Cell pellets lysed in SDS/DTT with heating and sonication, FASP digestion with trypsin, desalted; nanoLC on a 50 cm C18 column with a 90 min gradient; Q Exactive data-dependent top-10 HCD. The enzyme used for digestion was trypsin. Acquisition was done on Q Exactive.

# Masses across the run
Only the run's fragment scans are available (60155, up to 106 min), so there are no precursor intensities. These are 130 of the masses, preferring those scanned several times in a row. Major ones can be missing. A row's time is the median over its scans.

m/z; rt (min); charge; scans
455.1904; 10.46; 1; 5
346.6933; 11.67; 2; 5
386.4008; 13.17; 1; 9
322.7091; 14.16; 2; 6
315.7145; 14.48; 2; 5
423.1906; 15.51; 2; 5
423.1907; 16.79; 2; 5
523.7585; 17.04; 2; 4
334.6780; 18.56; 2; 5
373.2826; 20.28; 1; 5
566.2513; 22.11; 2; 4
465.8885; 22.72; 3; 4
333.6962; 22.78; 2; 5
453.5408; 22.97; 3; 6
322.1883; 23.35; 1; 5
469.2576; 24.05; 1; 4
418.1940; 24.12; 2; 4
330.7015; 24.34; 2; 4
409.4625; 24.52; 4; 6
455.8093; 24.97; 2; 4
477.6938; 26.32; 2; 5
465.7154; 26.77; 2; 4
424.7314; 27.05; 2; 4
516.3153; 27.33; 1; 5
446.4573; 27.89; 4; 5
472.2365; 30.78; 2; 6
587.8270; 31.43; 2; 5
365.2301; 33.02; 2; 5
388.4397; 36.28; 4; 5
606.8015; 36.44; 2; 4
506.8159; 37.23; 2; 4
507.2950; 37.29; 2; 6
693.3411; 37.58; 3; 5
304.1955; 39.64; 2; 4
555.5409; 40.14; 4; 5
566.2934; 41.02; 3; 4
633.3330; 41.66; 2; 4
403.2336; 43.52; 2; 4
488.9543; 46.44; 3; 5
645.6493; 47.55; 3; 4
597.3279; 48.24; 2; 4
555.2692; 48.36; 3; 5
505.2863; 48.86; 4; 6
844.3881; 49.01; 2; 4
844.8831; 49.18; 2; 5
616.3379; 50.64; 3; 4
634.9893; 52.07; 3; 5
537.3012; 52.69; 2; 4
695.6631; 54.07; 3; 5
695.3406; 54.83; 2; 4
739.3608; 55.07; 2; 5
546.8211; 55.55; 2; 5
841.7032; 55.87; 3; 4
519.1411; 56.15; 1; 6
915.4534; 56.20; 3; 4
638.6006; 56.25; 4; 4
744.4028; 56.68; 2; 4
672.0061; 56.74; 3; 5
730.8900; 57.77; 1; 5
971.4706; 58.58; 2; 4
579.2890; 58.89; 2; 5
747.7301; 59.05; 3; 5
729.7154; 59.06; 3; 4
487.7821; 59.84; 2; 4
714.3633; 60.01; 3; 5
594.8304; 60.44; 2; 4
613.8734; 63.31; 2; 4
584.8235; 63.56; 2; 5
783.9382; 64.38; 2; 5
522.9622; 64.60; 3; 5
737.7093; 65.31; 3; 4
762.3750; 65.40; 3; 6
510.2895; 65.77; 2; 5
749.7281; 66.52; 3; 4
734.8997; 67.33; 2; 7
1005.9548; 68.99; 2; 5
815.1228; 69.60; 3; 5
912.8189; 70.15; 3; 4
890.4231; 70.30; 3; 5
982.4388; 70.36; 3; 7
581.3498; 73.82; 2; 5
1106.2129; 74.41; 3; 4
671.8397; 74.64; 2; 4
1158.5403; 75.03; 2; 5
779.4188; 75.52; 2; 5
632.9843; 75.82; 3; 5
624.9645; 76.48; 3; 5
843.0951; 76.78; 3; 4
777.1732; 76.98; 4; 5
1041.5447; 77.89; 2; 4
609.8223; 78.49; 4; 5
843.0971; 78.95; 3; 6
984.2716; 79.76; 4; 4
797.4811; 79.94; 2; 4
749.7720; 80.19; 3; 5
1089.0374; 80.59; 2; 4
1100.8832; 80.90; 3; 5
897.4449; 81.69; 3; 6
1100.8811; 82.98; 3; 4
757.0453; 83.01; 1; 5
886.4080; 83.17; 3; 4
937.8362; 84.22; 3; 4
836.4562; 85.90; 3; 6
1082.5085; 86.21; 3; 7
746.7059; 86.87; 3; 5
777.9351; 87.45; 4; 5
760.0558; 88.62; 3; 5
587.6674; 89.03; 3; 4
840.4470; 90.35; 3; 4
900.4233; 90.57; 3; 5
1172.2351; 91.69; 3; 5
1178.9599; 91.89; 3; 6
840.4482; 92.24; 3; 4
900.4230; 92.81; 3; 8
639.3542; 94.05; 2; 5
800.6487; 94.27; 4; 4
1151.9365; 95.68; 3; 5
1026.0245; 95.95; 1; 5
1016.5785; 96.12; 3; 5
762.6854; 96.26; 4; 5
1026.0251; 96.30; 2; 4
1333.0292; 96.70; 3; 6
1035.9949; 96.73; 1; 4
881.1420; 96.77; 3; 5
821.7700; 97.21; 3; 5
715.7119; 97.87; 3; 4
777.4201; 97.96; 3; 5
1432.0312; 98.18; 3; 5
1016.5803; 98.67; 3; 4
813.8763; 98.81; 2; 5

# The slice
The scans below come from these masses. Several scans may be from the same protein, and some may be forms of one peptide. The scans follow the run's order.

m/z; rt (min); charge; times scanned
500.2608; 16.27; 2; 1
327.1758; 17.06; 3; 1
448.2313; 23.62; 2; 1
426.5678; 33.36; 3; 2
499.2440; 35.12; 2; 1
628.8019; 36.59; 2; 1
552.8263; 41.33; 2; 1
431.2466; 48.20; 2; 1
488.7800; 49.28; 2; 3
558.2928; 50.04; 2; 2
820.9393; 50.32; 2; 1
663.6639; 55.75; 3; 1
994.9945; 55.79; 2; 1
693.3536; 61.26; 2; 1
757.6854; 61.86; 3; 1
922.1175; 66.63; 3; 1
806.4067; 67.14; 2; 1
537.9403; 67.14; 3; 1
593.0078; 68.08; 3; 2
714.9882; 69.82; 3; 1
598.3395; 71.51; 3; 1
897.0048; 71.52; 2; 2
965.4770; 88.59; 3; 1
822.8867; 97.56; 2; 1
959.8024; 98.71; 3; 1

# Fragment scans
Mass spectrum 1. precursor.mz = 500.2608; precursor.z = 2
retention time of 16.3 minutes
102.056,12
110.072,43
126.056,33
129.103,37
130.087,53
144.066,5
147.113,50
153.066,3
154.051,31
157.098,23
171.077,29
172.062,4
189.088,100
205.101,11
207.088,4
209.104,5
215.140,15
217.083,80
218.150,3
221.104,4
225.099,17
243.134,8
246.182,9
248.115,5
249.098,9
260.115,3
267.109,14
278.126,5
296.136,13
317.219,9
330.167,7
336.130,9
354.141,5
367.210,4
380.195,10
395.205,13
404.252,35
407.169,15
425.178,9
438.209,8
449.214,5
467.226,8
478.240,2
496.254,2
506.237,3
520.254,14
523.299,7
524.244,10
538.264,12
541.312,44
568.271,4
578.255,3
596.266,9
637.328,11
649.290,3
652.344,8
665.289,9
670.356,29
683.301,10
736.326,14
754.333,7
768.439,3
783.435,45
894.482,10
Assigned peaks:
147.113 → y1
246.182 → y2
317.219 → y3
404.252 → y4
541.312 → y5
670.356 → y6
783.435 → y7
217.083 → b2
330.167 → b3
596.266 → b5
683.301 → b6
754.333 → b7
129.103 → y1-H2O
130.087 → y1-NH3
523.299 → y5-H2O
652.344 → y6-H2O
578.255 → b5-H2O
665.289 → b6-H2O
736.326 → b7-H2O
189.088 → a2
568.271 → a5
207.088 → internal-HS-H2O
215.140 → internal-EL-CO
225.099 → internal-HS
243.134 → internal-EL
249.098 → internal-EH-H2O
267.109 → internal-EH
278.126 → internal-HSA-H2O
296.136 → internal-HSA
336.130 → internal-EHS-H2O
354.141 → internal-EHS
380.195 → internal-LEH
395.205 → internal-HSAV
425.178 → internal-EHSA
467.226 → internal-LEHS
102.056 → imm E
110.072 → imm H
Interpretation: SELEHSAVK [near certain]
Source protein: GMP synthase [glutamine-hydrolyzing] (guaA, A0AAE6M8Q4, Treponema phagedenis)

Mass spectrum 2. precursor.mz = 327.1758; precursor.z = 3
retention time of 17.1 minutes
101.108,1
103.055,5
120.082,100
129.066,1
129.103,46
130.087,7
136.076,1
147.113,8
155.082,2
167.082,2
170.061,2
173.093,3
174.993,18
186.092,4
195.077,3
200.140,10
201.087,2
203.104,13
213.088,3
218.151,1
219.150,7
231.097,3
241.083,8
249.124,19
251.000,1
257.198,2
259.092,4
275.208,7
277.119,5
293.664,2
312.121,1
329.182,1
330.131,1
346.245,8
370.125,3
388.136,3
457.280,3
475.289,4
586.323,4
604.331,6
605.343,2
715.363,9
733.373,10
Assigned peaks:
147.113 → y1
275.208 → y2
346.245 → y3
475.289 → y4
604.331 → y5
733.373 → y6
129.103 → y1-H2O
130.087 → y1-NH3
257.198 → y2-H2O
457.280 → y4-H2O
586.323 → y5-H2O
293.664 → y5-H2O++
715.363 → y6-H2O
219.150 → a2
173.093 → internal-EA-CO
200.140 → internal-AK
201.087 → internal-EA
231.097 → internal-EE-CO
241.083 → internal-EE-H2O
249.124 → internal-FE-CO
259.092 → internal-EE
277.119 → internal-FE
312.121 → internal-EEA-H2O
329.182 → internal-EAK
330.131 → internal-EEA
370.125 → internal-EEE-H2O
388.136 → internal-EEE
101.108 → imm K
120.082 → imm F
Interpretation: VFEEEAKK [near certain]
Source protein: GMP synthase [glutamine-hydrolyzing] (guaA, A0AAE6M8Q4, Treponema phagedenis)

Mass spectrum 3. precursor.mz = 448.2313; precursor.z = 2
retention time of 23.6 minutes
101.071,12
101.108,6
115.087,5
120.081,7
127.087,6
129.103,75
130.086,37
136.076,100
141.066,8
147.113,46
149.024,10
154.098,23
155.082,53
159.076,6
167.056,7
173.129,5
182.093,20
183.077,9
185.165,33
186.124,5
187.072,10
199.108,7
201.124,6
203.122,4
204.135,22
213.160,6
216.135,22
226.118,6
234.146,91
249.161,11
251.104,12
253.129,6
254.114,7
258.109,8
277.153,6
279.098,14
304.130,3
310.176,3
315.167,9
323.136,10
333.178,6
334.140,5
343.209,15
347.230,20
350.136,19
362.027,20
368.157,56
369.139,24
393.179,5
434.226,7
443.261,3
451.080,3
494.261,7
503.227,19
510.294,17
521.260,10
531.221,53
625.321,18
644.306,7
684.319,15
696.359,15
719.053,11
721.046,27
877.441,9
Assigned peaks:
147.113 → y1
234.146 → y2
347.230 → y3
510.294 → y4
625.321 → y5
696.359 → y6
129.103 → y1-H2O
130.086 → y1-NH3
216.135 → y2-H2O
182.093 → b2-H2O
183.077 → b2-NH3
253.129 → b3-H2O
254.114 → b3-NH3
368.157 → b4-H2O
369.139 → b4-NH3
531.221 → b5-H2O
644.306 → b6-H2O
101.071 → a1
159.076 → internal-AD-CO
173.129 → internal-IS-CO
187.072 → internal-AD
201.124 → internal-IS
249.161 → internal-YI-CO
251.104 → internal-DY-CO
258.109 → internal-AAD
277.153 → internal-YI
279.098 → internal-DY
350.136 → internal-ADY
101.108 → imm K
136.076 → imm Y
Interpretation: QAADYISK [near certain]
Source protein: GMP synthase [glutamine-hydrolyzing] (guaA, A0AAE6M8Q4, Treponema phagedenis)

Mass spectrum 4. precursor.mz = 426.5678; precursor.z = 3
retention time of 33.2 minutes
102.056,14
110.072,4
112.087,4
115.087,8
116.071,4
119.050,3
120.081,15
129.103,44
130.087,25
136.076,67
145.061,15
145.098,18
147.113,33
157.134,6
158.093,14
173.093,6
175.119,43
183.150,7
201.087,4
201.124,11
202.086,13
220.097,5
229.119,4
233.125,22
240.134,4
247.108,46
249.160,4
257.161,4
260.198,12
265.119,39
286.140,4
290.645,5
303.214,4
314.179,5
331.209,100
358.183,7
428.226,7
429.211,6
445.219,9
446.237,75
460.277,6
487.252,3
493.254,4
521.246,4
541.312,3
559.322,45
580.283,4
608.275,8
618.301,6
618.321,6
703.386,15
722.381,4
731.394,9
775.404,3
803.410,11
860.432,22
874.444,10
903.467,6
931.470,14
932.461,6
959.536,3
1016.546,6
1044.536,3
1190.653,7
Assigned peaks:
147.113 → y1
260.198 → y2
460.277 → y4
1190.653 → y11
145.061 → b2
445.219 → b5
608.275 → b6
129.103 → y1-H2O
130.087 → y1-NH3
580.283 → a6
102.056 → imm E
112.087 → imm R-NH3
136.076 → imm Y
Interpretation: SGGSRYPIEALK [near certain]
Source protein: Oligopeptidase F (pepF, A0A0B7GXV6, Treponema phagedenis)
Likely interfering peptide: EYLDGVR (2+, m/z 426.22): y1 175.119, y3 331.209, y4 446.237, y5 559.322, y6 722.381

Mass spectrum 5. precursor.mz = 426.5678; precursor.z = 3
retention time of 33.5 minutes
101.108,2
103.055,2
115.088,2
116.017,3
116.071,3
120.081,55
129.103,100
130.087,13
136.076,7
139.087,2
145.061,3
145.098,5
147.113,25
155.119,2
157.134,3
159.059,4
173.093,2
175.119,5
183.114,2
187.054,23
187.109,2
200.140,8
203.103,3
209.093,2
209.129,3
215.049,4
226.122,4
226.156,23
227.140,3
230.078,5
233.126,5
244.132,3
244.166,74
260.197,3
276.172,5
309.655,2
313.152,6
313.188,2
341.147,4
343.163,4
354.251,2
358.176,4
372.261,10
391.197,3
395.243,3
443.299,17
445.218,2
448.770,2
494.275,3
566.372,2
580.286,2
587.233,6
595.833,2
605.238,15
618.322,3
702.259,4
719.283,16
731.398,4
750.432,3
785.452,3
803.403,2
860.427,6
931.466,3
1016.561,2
Same precursor as scan 4 and at about the same time. Shared peaks include that scan's b2, b5, y1 and y2.
Assigned peaks:
147.113 → y1
260.197 → y2
595.833 → y11++
145.061 → b2
445.218 → b5
129.103 → y1-H2O
130.087 → y1-NH3
101.108 → imm K
136.076 → imm Y
Interpretation: SGGSRYPIEALK [very likely]
Source protein: Oligopeptidase F (pepF, A0A0B7GXV6, Treponema phagedenis)

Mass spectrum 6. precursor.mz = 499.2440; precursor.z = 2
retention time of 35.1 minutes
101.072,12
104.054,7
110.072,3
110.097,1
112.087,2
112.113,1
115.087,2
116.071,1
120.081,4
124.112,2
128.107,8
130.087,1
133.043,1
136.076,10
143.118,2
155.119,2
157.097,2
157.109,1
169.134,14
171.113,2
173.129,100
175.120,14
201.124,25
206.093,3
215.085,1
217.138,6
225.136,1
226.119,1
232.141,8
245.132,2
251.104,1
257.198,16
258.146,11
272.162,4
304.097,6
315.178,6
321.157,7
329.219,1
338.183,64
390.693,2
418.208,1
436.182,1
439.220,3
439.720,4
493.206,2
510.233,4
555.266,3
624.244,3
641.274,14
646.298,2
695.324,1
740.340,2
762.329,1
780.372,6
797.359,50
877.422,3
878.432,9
Assigned peaks:
175.120 → y1
338.183 → y2
510.233 → y4
641.274 → y5
740.340 → y6
797.359 → y7
201.124 → b2
258.146 → b3
157.109 → y1-H2O
321.157 → y2-NH3
436.182 → y3-NH3
493.206 → y4-NH3
624.244 → y5-NH3
173.129 → a2
157.097 → internal-VG
304.097 → internal-MGD
104.054 → imm M
112.087 → imm R-NH3
136.076 → imm Y
Interpretation: TVGVMGDYR [near certain]
Source protein: GMP synthase [glutamine-hydrolyzing] (guaA, A0AAE6M8Q4, Treponema phagedenis)

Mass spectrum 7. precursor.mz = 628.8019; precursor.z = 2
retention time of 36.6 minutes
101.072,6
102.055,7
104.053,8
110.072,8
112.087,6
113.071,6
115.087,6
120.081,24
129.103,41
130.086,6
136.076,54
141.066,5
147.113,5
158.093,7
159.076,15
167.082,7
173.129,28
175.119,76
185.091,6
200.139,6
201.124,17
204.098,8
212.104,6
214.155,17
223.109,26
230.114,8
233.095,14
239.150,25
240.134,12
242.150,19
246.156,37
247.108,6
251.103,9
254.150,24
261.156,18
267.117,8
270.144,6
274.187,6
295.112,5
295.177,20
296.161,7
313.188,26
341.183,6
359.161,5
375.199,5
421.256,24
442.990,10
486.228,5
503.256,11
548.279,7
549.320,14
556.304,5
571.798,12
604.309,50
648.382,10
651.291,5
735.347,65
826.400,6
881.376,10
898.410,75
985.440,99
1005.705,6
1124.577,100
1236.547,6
Assigned peaks:
175.119 → y1
246.156 → y2
375.199 → y3
503.256 → y4
604.309 → y5
735.347 → y6
898.410 → y7
985.440 → y8
159.076 → b2
158.093 → y1-NH3
486.228 → y4-NH3
881.376 → y7-NH3
141.066 → b2-H2O
254.150 → b3-H2O
341.183 → b4-H2O
173.129 → internal-SL-CO
201.124 → internal-SL
212.104 → internal-TQ-H2O
223.109 → internal-SY-CO
230.114 → internal-TQ
233.095 → internal-MT
251.103 → internal-SY
267.117 → internal-YM-CO
295.112 → internal-YM
101.072 → imm Q
102.055 → imm E
104.053 → imm M
112.087 → imm R-NH3
136.076 → imm Y
Interpretation: ASLSYMTQEAR [near certain]
Source protein: Uncharacterized protein (FUT82_04795, A0A0B7GXL4, Treponema phagedenis)

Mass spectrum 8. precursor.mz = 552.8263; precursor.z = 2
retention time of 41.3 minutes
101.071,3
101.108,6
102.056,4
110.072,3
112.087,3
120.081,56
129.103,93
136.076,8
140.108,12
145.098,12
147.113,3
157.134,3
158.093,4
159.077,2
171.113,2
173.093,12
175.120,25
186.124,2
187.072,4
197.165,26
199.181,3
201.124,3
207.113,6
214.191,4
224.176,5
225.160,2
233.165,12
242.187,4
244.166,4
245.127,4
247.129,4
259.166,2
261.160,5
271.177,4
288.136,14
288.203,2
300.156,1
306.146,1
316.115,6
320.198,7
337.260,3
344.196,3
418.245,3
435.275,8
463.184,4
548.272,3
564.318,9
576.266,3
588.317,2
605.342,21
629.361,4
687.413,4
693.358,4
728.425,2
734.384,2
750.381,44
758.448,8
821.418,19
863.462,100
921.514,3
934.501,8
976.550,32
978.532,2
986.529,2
Assigned peaks:
175.120 → y1
288.203 → y2
435.275 → y3
564.318 → y4
693.358 → y5
750.381 → y6
863.462 → y7
976.550 → y8
242.187 → b2
158.093 → y1-NH3
271.177 → y2-NH3
418.245 → y3-NH3
224.176 → b2-H2O
225.160 → b2-NH3
337.260 → b3-H2O
101.108 → a1
214.191 → a2
159.077 → internal-GE-CO
171.113 → internal-IG
187.072 → internal-GE
233.165 → internal-FI-CO
261.160 → internal-FI
300.156 → internal-IGE
316.115 → internal-GEE
463.184 → internal-GEEF
102.056 → imm E
112.087 → imm R-NH3
120.081 → imm F
Interpretation: KIIGEEFIR [near certain]
Source protein: GMP synthase [glutamine-hydrolyzing] (guaA, A0AAE6M8Q4, Treponema phagedenis)
Likely interfering peptide: TAISEPFVSR (2+, m/z 553.80): b2 173.093, y5 605.342, y6 734.384, y7 821.418, y8 934.501

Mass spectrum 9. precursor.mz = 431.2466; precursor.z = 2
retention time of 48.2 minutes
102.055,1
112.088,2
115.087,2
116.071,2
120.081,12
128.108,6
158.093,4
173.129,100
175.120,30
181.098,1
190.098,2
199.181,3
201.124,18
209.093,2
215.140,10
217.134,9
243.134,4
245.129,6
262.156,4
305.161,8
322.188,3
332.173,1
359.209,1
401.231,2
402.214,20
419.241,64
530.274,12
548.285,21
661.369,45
Assigned peaks:
175.120 → y1
322.188 → y2
419.241 → y3
548.285 → y4
661.369 → y5
201.124 → b2
158.093 → y1-NH3
305.161 → y2-NH3
401.231 → y3-H2O
402.214 → y3-NH3
530.274 → y4-H2O
173.129 → a2
215.140 → internal-IE-CO
217.134 → internal-PF-CO
243.134 → internal-IE
245.129 → internal-PF
102.055 → imm E
112.088 → imm R-NH3
120.081 → imm F
Interpretation: SLIEPFR [near certain]
Source protein: GMP synthase [glutamine-hydrolyzing] (guaA, A0AAE6M8Q4, Treponema phagedenis)

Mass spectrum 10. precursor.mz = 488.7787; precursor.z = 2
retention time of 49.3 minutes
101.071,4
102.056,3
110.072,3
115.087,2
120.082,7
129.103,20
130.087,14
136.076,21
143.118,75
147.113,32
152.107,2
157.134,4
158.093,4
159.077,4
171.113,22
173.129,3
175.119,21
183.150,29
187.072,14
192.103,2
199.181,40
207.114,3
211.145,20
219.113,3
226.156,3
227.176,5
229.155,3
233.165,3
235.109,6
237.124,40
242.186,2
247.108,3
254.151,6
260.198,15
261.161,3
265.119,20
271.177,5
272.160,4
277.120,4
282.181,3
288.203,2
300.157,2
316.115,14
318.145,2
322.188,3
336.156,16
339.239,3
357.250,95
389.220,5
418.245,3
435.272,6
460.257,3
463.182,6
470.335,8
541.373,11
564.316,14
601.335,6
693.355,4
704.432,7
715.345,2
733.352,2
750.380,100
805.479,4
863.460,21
Relative to scan 8, the neutral mass is about 128.10 Da lighter. Recurring here: scan 8's y1, y2, y3, y4, y5, y6 and y7.
Assigned peaks:
175.119 → y1
288.203 → y2
435.272 → y3
564.316 → y4
693.355 → y5
750.380 → y6
863.460 → y7
227.176 → b2
158.093 → y1-NH3
271.177 → y2-NH3
418.245 → y3-NH3
733.352 → y6-NH3
199.181 → a2
300.157 → internal-IGE
316.115 → internal-GEE
463.182 → internal-GEEF
102.056 → imm E
120.082 → imm F
Interpretation: IIGEEFIR [near certain]
Source protein: GMP synthase [glutamine-hydrolyzing] (guaA, A0AAE6M8Q4, Treponema phagedenis)
Likely interfering peptide: GLTYAIPLK (2+, m/z 488.30): y1 147.113, b2 171.113, y2 260.198, b3 272.160, y3 357.250, y4 470.335, y5 541.373, y6 704.432, y7 805.479

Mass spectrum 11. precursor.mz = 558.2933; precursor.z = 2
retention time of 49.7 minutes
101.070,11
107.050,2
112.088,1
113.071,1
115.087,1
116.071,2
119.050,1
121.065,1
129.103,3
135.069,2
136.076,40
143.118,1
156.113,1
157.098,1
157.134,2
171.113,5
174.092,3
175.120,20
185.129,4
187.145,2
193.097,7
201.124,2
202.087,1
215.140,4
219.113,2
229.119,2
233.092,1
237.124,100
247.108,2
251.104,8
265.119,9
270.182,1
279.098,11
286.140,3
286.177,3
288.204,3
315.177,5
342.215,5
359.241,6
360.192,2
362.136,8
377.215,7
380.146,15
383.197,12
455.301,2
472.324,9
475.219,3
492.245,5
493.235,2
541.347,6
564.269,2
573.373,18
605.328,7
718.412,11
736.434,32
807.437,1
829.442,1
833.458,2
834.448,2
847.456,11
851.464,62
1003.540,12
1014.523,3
Assigned peaks:
175.120 → y1
288.204 → y2
359.241 → y3
472.324 → y4
573.373 → y5
736.434 → y6
851.464 → y7
1014.523 → y8
265.119 → b2
380.146 → b3
342.215 → y3-NH3
455.301 → y4-NH3
833.458 → y7-H2O
247.108 → b2-H2O
362.136 → b3-H2O
237.124 → a2
157.134 → internal-LA-CO
185.129 → internal-LA
187.145 → internal-TL-CO
215.140 → internal-TL
251.104 → internal-YD-CO
279.098 → internal-YD
286.177 → internal-TLA
112.088 → imm R-NH3
136.076 → imm Y
Interpretation: TYDYTLALR [near certain]
Source protein: GMP synthase [glutamine-hydrolyzing] (guaA, A0AAE6M8Q4, Treponema phagedenis)
Likely interfering peptide: IGVEILDTTR (2+, m/z 558.82): b2 171.113, b3 270.182, y3 377.215, y4 492.245, y5 605.328, y6 718.412, y7 847.456, y9 1003.540

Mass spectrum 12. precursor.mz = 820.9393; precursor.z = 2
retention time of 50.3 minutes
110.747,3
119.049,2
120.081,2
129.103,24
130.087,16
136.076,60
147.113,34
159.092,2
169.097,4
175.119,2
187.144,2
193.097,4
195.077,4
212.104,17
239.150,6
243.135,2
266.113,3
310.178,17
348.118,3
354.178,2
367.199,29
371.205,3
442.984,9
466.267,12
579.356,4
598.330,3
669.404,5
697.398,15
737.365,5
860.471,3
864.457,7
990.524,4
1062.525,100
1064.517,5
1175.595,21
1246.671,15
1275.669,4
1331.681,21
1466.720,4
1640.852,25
Assigned peaks:
147.113 → y1
310.178 → y2
367.199 → y3
466.267 → y4
579.356 → y5
371.205 → b3
598.330 → b5
697.398 → b6
860.471 → b7
1062.525 → b9
1175.595 → b10
1331.681 → b12
129.103 → y1-H2O
130.087 → y1-NH3
239.150 → b2-NH3
354.178 → b3-NH3
669.404 → a6
136.076 → imm Y
Interpretation: VRDLNVYSDIVGYK [near certain]
Source protein: GMP synthase [glutamine-hydrolyzing] (guaA, A0AAE6M8Q4, Treponema phagedenis)

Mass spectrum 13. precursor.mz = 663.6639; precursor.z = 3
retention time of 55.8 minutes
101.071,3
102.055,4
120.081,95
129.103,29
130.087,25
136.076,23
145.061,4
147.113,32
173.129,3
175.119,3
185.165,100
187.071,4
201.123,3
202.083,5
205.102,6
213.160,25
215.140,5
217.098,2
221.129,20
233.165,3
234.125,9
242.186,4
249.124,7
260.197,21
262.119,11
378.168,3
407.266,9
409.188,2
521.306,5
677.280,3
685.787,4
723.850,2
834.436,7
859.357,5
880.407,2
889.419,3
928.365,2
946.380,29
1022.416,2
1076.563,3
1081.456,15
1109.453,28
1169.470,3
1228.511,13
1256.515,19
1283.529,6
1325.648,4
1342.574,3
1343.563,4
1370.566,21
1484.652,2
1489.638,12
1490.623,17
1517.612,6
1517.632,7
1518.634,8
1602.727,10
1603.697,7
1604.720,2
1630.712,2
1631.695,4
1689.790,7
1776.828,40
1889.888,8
Assigned peaks:
147.113 → y1
260.197 → y2
407.266 → y3
521.306 → y4
723.850 → y11++
1689.790 → y14
1776.828 → y15
213.160 → b2
129.103 → y1-H2O
130.087 → y1-NH3
242.186 → y2-H2O
880.407 → y15-NH3++
185.165 → a2
145.061 → internal-SG
173.129 → internal-LS-CO
187.071 → internal-GE
201.123 → internal-LS
202.083 → internal-SGG
234.125 → internal-FN-CO
262.119 → internal-FN
409.188 → internal-FNF
102.055 → imm E
120.081 → imm F
136.076 → imm Y
Interpretation: VLSGGETERNDYFNFLK [near certain]
Source protein: Oligopeptidase F (pepF, A0A0B7GXV6, Treponema phagedenis)

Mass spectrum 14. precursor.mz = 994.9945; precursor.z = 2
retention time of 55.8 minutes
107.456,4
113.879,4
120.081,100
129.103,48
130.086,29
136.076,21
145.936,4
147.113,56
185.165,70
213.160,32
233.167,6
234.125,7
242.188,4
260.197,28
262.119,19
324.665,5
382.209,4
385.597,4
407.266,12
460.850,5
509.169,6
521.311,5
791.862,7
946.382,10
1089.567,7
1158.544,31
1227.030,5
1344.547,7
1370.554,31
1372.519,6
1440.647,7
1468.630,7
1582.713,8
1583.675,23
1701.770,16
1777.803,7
The same neutral mass as scan 13, at another charge and at about the same time. The peaks in common include scan 13's b2, y1, y2, y3 and y4.
Assigned peaks:
147.113 → y1
260.197 → y2
407.266 → y3
521.311 → y4
213.160 → b2
1158.544 → b11
1582.713 → b14
791.862 → b14++
129.103 → y1-H2O
130.086 → y1-NH3
242.188 → y2-H2O
185.165 → a2
234.125 → internal-FN-CO
262.119 → internal-FN
120.081 → imm F
136.076 → imm Y
Interpretation: VLSGGETERNDYFNFLK [very likely]
Source protein: Oligopeptidase F (pepF, A0A0B7GXV6, Treponema phagedenis)

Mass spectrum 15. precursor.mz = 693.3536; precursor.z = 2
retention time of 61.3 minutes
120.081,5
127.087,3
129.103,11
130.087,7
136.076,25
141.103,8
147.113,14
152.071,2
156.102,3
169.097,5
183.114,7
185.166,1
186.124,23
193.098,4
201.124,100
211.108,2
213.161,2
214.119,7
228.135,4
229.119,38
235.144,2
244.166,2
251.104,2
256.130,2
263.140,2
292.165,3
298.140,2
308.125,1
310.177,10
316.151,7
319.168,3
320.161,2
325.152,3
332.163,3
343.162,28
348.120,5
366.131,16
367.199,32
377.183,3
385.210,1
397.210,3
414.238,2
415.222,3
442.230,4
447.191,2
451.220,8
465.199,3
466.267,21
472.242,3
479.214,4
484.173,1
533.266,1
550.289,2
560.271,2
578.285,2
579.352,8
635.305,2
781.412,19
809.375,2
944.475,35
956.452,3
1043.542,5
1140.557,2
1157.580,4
Compared with scan 12, the neutral mass is about 255.17 Da lighter. The peaks in common include scan 12's y1, y2, y3, y4 and y5. Moved by the same mass: that scan's b5 to 343.162 (b3 here), b6 to 442.230 (b4 here).
Assigned peaks:
147.113 → y1
310.177 → y2
367.199 → y3
466.267 → y4
579.352 → y5
781.412 → y7
944.475 → y8
1043.542 → y9
1157.580 → y10
229.119 → b2
343.162 → b3
442.230 → b4
129.103 → y1-H2O
130.087 → y1-NH3
292.165 → y2-H2O
1140.557 → y10-NH3
211.108 → b2-H2O
325.152 → b3-H2O
201.124 → a2
414.238 → a4
185.166 → internal-IV-CO
186.124 → internal-NV-CO
213.161 → internal-IV
214.119 → internal-NV
228.135 → internal-LN
235.144 → internal-VY-CO
251.104 → internal-YS
263.140 → internal-VY
298.140 → internal-SDI-H2O
316.151 → internal-SDI
320.161 → internal-VGY
348.120 → internal-YSD-H2O
366.131 → internal-YSD
377.183 → internal-NVY
385.210 → internal-DIVG
415.222 → internal-SDIV
465.199 → internal-VYSD
479.214 → internal-YSDI
136.076 → imm Y
Interpretation: DLNVYSDIVGYK [near certain]
Source protein: GMP synthase [glutamine-hydrolyzing] (guaA, A0AAE6M8Q4, Treponema phagedenis)

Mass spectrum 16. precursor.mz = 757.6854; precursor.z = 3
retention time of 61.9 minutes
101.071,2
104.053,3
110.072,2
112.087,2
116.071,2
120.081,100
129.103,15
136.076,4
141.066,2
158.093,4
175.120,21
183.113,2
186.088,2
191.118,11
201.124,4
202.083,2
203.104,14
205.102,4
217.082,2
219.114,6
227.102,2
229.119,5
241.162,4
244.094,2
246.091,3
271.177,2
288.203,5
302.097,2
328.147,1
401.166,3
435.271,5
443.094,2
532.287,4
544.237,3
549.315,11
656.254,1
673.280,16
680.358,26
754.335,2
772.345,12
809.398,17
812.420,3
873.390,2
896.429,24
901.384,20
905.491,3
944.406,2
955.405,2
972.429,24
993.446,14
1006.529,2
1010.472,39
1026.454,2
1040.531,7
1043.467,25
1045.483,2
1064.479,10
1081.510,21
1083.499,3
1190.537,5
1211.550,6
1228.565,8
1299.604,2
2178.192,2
Assigned peaks:
175.120 → y1
288.203 → y2
435.271 → y3
549.315 → y4
680.358 → y5
809.398 → y6
896.429 → y7
1010.472 → y8
1081.510 → y9
1299.604 → y11
544.237 → b5
673.280 → b6
772.345 → b7
901.384 → b8
972.429 → b9
1043.467 → b10
1190.537 → b11
158.093 → y1-NH3
271.177 → y2-NH3
532.287 → y4-NH3
993.446 → y8-NH3
1064.479 → y9-NH3
1211.550 → y10-NH3
656.254 → b6-NH3
754.335 → b7-H2O
955.405 → b9-NH3
873.390 → a8
186.088 → internal-AN
191.118 → internal-AF-CO
201.124 → internal-EV-CO
202.083 → internal-NS
217.082 → internal-SE
219.114 → internal-AF
229.119 → internal-EV
244.094 → internal-NE
246.091 → internal-MN
302.097 → internal-EGD
401.166 → internal-GDEV
104.053 → imm M
112.087 → imm R-NH3
120.081 → imm F
Interpretation: KNEGDEVEAAFANSEMNFIR [near certain]
Source protein: GMP synthase [glutamine-hydrolyzing] (guaA, A0AAE6M8Q4, Treponema phagedenis)

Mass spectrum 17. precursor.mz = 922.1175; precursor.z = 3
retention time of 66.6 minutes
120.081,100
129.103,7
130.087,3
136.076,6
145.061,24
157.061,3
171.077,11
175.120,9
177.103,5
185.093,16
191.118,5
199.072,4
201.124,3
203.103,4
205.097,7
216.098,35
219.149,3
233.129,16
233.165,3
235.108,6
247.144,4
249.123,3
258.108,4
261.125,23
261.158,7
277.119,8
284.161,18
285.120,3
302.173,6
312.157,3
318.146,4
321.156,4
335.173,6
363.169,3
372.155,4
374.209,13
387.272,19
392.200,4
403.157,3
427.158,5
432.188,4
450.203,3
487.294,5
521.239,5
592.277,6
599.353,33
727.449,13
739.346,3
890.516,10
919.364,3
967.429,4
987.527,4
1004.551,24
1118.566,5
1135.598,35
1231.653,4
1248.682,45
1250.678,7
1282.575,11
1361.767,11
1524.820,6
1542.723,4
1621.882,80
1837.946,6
Assigned peaks:
175.120 → y1
387.272 → y3
599.353 → y5
727.449 → y6
890.516 → y7
1004.551 → y8
1135.598 → y9
1248.682 → y10
1361.767 → y11
1524.820 → y12
1621.882 → y13
1837.946 → y15
145.061 → b2
216.098 → b3
363.169 → b4
450.203 → b5
987.527 → y8-NH3
1118.566 → y9-NH3
1231.653 → y10-NH3
432.188 → b5-H2O
335.173 → a4
177.103 → internal-GF-CO
205.097 → internal-GF
233.129 → internal-PY-CO
235.108 → internal-FS
249.123 → internal-FE-CO
261.125 → internal-PY
277.119 → internal-FE
312.157 → internal-PDV
374.209 → internal-PYI
487.294 → internal-PYIL
120.081 → imm F
136.076 → imm Y
Interpretation: SGAFSSGGFESEPYILMNYKPDVIR [near certain]
Source protein: Oligopeptidase F (pepF, A0A0B7GXV6, Treponema phagedenis)
Likely interfering peptide: TTVFLSDINNFAEMNK (2+, m/z 922.45): b2 203.103, y2 261.158, b3 302.173, y3 392.200, y4 521.239, y5 592.277, y6 739.346, y8 967.429, y11 1282.575, y13 1542.723

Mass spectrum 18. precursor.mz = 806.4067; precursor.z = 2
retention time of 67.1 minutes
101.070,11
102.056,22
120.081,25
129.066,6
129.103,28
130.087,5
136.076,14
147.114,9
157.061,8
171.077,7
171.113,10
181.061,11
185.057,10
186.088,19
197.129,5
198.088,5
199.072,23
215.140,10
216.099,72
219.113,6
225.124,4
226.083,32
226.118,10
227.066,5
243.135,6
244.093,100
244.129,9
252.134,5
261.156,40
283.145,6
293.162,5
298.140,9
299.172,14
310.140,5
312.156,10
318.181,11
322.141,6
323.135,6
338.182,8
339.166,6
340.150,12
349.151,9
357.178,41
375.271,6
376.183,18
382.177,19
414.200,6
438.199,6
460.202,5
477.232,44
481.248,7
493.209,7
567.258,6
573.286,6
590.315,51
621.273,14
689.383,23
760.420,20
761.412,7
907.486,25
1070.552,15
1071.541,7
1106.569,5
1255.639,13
Assigned peaks:
147.114 → y1
261.156 → y2
376.183 → y3
477.232 → y4
590.315 → y5
689.383 → y6
760.420 → y7
907.486 → y8
1070.552 → y9
1255.639 → y11
244.093 → b2
357.178 → b3
414.200 → b4
129.103 → y1-H2O
130.087 → y1-NH3
244.129 → y2-NH3
460.202 → y4-NH3
573.286 → y5-NH3
226.083 → b2-H2O
227.066 → b2-NH3
339.166 → b3-H2O
340.150 → b3-NH3
216.099 → a2
171.113 → internal-LG
186.088 → internal-GQ
197.129 → internal-LT-H2O
215.140 → internal-LT
219.113 → internal-FA
225.124 → internal-EL-H2O
243.135 → internal-EL
299.172 → internal-LGQ
318.181 → internal-FAV
349.151 → internal-GQY
382.177 → internal-YFA
481.248 → internal-YFAV
101.070 → imm Q
102.056 → imm E
120.081 → imm F
136.076 → imm Y
Interpretation: NELGQYFAVLTDNK [near certain]
Source protein: GMP synthase [glutamine-hydrolyzing] (guaA, A0AAE6M8Q4, Treponema phagedenis)

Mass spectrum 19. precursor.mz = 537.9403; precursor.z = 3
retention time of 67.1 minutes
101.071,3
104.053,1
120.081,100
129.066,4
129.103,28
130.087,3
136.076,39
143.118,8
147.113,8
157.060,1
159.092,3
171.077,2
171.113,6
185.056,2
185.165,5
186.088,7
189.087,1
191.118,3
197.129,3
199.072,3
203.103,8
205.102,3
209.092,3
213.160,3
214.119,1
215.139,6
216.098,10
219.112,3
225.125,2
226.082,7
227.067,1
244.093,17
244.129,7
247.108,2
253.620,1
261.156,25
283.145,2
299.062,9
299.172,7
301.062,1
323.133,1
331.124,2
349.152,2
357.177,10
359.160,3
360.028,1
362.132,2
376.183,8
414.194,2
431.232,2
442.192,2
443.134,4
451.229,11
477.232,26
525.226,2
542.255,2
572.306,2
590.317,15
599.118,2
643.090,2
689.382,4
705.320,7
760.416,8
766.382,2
The same neutral mass as scan 18, at another charge and at about the same time. Shared peaks include that scan's b4, y1, y2, y3, y4, y5, y6 and y7.
Assigned peaks:
147.113 → y1
261.156 → y2
376.183 → y3
477.232 → y4
590.317 → y5
689.382 → y6
760.416 → y7
244.093 → b2
357.177 → b3
414.194 → b4
542.255 → b5
705.320 → b6
129.103 → y1-H2O
130.087 → y1-NH3
244.129 → y2-NH3
359.160 → y3-NH3
572.306 → y5-H2O
226.082 → b2-H2O
227.067 → b2-NH3
525.226 → b5-NH3
216.098 → a2
143.118 → internal-LG-CO
171.113 → internal-LG
185.165 → internal-VL-CO
186.088 → internal-GQ
191.118 → internal-FA-CO
197.129 → internal-LT-H2O
213.160 → internal-VL
215.139 → internal-LT
219.112 → internal-FA
299.172 → internal-LGQ
331.124 → internal-TDN
349.152 → internal-GQY
101.071 → imm Q
120.081 → imm F
136.076 → imm Y
Interpretation: NELGQYFAVLTDNK [near certain]
Source protein: GMP synthase [glutamine-hydrolyzing] (guaA, A0AAE6M8Q4, Treponema phagedenis)

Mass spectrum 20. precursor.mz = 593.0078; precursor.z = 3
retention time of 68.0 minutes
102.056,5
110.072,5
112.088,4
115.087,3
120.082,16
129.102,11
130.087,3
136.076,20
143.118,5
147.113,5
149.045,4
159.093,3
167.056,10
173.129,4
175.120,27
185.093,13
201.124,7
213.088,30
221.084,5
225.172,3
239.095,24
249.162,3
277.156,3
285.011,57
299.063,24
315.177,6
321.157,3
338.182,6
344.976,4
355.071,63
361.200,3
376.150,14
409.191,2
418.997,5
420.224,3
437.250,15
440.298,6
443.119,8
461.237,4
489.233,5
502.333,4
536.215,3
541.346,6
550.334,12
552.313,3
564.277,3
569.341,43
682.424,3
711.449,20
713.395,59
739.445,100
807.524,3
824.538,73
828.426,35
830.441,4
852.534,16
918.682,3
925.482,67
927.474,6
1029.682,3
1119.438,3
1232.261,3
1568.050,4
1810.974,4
Assigned peaks:
175.120 → y1
338.182 → y2
437.250 → y3
550.334 → y4
713.395 → y5
828.426 → y6
925.482 → y7
440.298 → b4
569.341 → b5
682.424 → b6
739.445 → b7
852.534 → b8
321.157 → y2-NH3
420.224 → y3-NH3
552.313 → b5-NH3
541.346 → a5
711.449 → a7
824.538 → a8
185.093 → internal-PD-CO
213.088 → internal-PD
249.162 → internal-YL-CO
277.156 → internal-YL
376.150 → internal-PDY
489.233 → internal-LPDY
102.056 → imm E
112.088 → imm R-NH3
136.076 → imm Y
Interpretation: RLGLELGLPDYLVYR [near certain]
Source protein: GMP synthase [glutamine-hydrolyzing] (guaA, A0AAE6M8Q4, Treponema phagedenis)

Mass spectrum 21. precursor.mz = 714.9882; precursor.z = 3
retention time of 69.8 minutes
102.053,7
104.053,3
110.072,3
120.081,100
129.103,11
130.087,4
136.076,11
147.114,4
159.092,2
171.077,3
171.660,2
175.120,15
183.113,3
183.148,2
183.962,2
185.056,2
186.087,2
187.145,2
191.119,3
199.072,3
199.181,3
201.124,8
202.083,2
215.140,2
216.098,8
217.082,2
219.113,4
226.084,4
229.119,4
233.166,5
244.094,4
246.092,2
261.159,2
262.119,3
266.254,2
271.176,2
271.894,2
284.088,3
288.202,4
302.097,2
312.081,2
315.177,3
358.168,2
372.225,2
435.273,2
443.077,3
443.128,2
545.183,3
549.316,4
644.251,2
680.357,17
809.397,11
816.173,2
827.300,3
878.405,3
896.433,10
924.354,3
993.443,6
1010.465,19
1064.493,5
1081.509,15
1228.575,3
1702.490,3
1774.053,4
Relative to scan 16, the neutral mass is about 128.09 Da lighter. Recurring here: scan 16's y2, y3, y4, y5, y6, y7, y8 and y9. Moved by the same mass: scan 16's b6 to 545.183 (b5 here), b7 to 644.251 (b6 here).
Assigned peaks:
175.120 → y1
288.202 → y2
435.273 → y3
549.316 → y4
680.357 → y5
809.397 → y6
896.433 → y7
1010.465 → y8
1081.509 → y9
1228.575 → y10
244.094 → b2
545.183 → b5
644.251 → b6
271.176 → y2-NH3
878.405 → y7-H2O
993.443 → y8-NH3
1064.493 → y9-NH3
226.084 → b2-H2O
284.088 → b3-NH3
827.300 → b8-NH3
216.098 → a2
186.087 → internal-AN
191.119 → internal-AF-CO
199.072 → internal-SE-H2O
201.124 → internal-EV-CO
202.083 → internal-NS
217.082 → internal-SE
219.113 → internal-AF
229.119 → internal-EV
233.166 → internal-FI-CO
246.092 → internal-MN
261.159 → internal-FI
262.119 → internal-NF
302.097 → internal-EGD
104.053 → imm M
120.081 → imm F
Interpretation: NEGDEVEAAFANSEMNFIR [near certain]
Source protein: GMP synthase [glutamine-hydrolyzing] (guaA, A0AAE6M8Q4, Treponema phagedenis)

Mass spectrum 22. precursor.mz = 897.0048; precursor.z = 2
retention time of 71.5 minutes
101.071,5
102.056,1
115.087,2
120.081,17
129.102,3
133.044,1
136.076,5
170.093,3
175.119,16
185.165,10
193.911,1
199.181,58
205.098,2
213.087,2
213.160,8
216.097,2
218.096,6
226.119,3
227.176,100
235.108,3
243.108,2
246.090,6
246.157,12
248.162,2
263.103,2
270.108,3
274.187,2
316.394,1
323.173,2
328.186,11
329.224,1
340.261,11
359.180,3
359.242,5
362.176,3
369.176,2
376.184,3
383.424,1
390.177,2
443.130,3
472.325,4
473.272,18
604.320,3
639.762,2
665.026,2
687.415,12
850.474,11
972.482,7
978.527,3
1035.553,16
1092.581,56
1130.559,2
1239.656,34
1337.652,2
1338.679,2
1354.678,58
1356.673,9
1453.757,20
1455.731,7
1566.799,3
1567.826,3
Assigned peaks:
175.119 → y1
246.157 → y2
359.242 → y3
472.325 → y4
687.415 → y6
850.474 → y7
1035.553 → y9
1092.581 → y10
1239.656 → y11
1354.678 → y12
1453.757 → y13
227.176 → b2
340.261 → b3
1337.652 → y12-NH3
199.181 → a2
185.165 → internal-IV-CO
205.098 → internal-FG
213.160 → internal-IV
216.097 → internal-SQ
235.108 → internal-DF-CO
243.108 → internal-GGQ
263.103 → internal-DF
328.186 → internal-IVD
390.177 → internal-FGGQ
101.071 → imm Q
120.081 → imm F
136.076 → imm Y
Interpretation: ILIVDFGGQYSQLIAR [near certain]
Source protein: GMP synthase [glutamine-hydrolyzing] (guaA, A0AAE6M8Q4, Treponema phagedenis)

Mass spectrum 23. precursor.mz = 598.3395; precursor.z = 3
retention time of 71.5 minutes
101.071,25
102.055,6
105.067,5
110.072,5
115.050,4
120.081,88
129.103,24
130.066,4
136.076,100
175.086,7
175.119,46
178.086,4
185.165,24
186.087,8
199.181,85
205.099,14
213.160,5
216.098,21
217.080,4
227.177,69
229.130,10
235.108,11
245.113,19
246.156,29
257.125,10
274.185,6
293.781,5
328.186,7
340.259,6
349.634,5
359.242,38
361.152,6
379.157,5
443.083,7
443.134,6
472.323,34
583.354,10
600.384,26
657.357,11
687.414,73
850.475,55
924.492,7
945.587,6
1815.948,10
Same neutral mass as scan 22, at another charge and at about the same time. Shared peaks include scan 22's b2, b3, y1, y2, y3, y4, y6 and y7.
Assigned peaks:
175.119 → y1
246.156 → y2
359.242 → y3
472.323 → y4
600.384 → y5
687.414 → y6
850.475 → y7
227.177 → b2
340.259 → b3
229.130 → y2-NH3
583.354 → y5-NH3
199.181 → a2
115.050 → internal-GG
185.165 → internal-IV-CO
186.087 → internal-GQ
205.099 → internal-FG
213.160 → internal-IV
216.098 → internal-SQ
328.186 → internal-IVD
101.071 → imm Q
120.081 → imm F
136.076 → imm Y
Interpretation: ILIVDFGGQYSQLIAR [near certain]
Source protein: GMP synthase [glutamine-hydrolyzing] (guaA, A0AAE6M8Q4, Treponema phagedenis)

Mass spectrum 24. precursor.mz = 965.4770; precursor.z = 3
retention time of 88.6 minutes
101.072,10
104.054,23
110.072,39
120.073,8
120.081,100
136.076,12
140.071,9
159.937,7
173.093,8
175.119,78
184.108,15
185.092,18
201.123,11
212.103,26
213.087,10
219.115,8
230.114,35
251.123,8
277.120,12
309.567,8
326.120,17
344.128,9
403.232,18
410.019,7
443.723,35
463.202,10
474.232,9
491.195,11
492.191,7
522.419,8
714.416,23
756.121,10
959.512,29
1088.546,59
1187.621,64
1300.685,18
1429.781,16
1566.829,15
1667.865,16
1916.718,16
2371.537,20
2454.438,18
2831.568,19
Assigned peaks:
175.119 → y1
403.232 → y3
714.416 → y6
959.512 → y9
1088.546 → y10
1187.621 → y11
1300.685 → y12
230.114 → b2
212.103 → b2-H2O
213.087 → b2-NH3
344.128 → b3-NH3
491.195 → b4-NH3
101.072 → a1
219.115 → internal-FA
277.120 → internal-EF
104.054 → imm M
110.072 → imm H
120.081 → imm F
Interpretation: QTMFAEFEMITHQLVESGTPLTLDR [very likely]
Source protein: Oligopeptidase F (pepF, A0A0B7GXV6, Treponema phagedenis)

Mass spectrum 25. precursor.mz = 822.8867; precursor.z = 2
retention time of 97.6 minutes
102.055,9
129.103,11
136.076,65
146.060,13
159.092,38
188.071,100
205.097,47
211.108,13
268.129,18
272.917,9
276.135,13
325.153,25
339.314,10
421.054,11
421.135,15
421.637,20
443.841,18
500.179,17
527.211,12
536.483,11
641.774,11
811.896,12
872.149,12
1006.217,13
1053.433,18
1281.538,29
Assigned peaks: -
Interpretation: unknown

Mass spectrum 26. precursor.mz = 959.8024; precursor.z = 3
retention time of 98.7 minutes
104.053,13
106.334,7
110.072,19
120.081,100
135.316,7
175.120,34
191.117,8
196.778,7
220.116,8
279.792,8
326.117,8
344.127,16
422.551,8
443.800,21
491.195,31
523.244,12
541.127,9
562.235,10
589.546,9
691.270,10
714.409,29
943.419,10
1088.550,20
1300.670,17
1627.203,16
Against scan 24, this peptide measures about 17.02 Da lighter. The peaks in common include that scan's y1, y6 and y10.
Assigned peaks:
175.120 → y1
714.409 → y6
1088.550 → y10
344.127 → b3
491.195 → b4
562.235 → b5
691.270 → b6
326.117 → b3-H2O
104.053 → imm M
110.072 → imm H
120.081 → imm F
Interpretation: [-17.0265]-QTMFAEFEMITHQLVESGTPLTLDR [very likely]
Source protein: Oligopeptidase F (pepF, A0A0B7GXV6, Treponema phagedenis)

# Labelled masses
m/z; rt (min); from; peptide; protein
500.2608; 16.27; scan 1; SELEHSAVK; guaA
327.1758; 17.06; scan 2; VFEEEAKK; guaA
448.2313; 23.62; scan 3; QAADYISK; guaA
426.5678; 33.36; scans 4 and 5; SGGSRYPIEALK; pepF
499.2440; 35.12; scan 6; TVGVMGDYR; guaA
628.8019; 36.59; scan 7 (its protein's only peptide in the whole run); ASLSYMTQEAR; Uncharacterized protein (A0A0B7GXL4) (rests on one peptide)
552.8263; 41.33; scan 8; KIIGEEFIR; guaA
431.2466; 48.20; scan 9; SLIEPFR; guaA
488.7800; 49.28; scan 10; IIGEEFIR; guaA
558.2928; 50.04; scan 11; TYDYTLALR; guaA
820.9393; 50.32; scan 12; VRDLNVYSDIVGYK; guaA
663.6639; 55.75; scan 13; VLSGGETERNDYFNFLK; pepF
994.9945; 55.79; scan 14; VLSGGETERNDYFNFLK; pepF
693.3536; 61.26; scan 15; DLNVYSDIVGYK; guaA
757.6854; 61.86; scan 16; KNEGDEVEAAFANSEMNFIR; guaA
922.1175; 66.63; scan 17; SGAFSSGGFESEPYILMNYKPDVIR; pepF
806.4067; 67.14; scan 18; NELGQYFAVLTDNK; guaA
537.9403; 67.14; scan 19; NELGQYFAVLTDNK; guaA
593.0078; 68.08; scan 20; RLGLELGLPDYLVYR; guaA
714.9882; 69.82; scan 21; NEGDEVEAAFANSEMNFIR; guaA
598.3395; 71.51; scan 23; ILIVDFGGQYSQLIAR; guaA
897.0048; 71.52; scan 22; ILIVDFGGQYSQLIAR; guaA
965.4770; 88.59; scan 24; QTMFAEFEMITHQLVESGTPLTLDR; pepF
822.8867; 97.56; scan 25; unassigned; -
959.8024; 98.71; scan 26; [-17.0265]-QTMFAEFEMITHQLVESGTPLTLDR; pepF

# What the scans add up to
- Scans 1, 2, 3, 6, 8, 9, 10, 11, 12, 15, 16, 18, 19, 20, 21, 22 and 23: 15 peptides of GMP synthase [glutamine-hydrolyzing] (guaA, A0AAE6M8Q4, Treponema phagedenis). These scans cover residues 7-22, 24-45, 256-275, 297-313, 357-363, 372-386 and 419-459 of its 511 residues.
- Scans 4, 5, 13, 14, 17, 24 and 26: 4 peptides of Oligopeptidase F (pepF, A0A0B7GXV6, Treponema phagedenis). These scans cover residues 367-391, 468-492 and 548-576 of its 610 residues.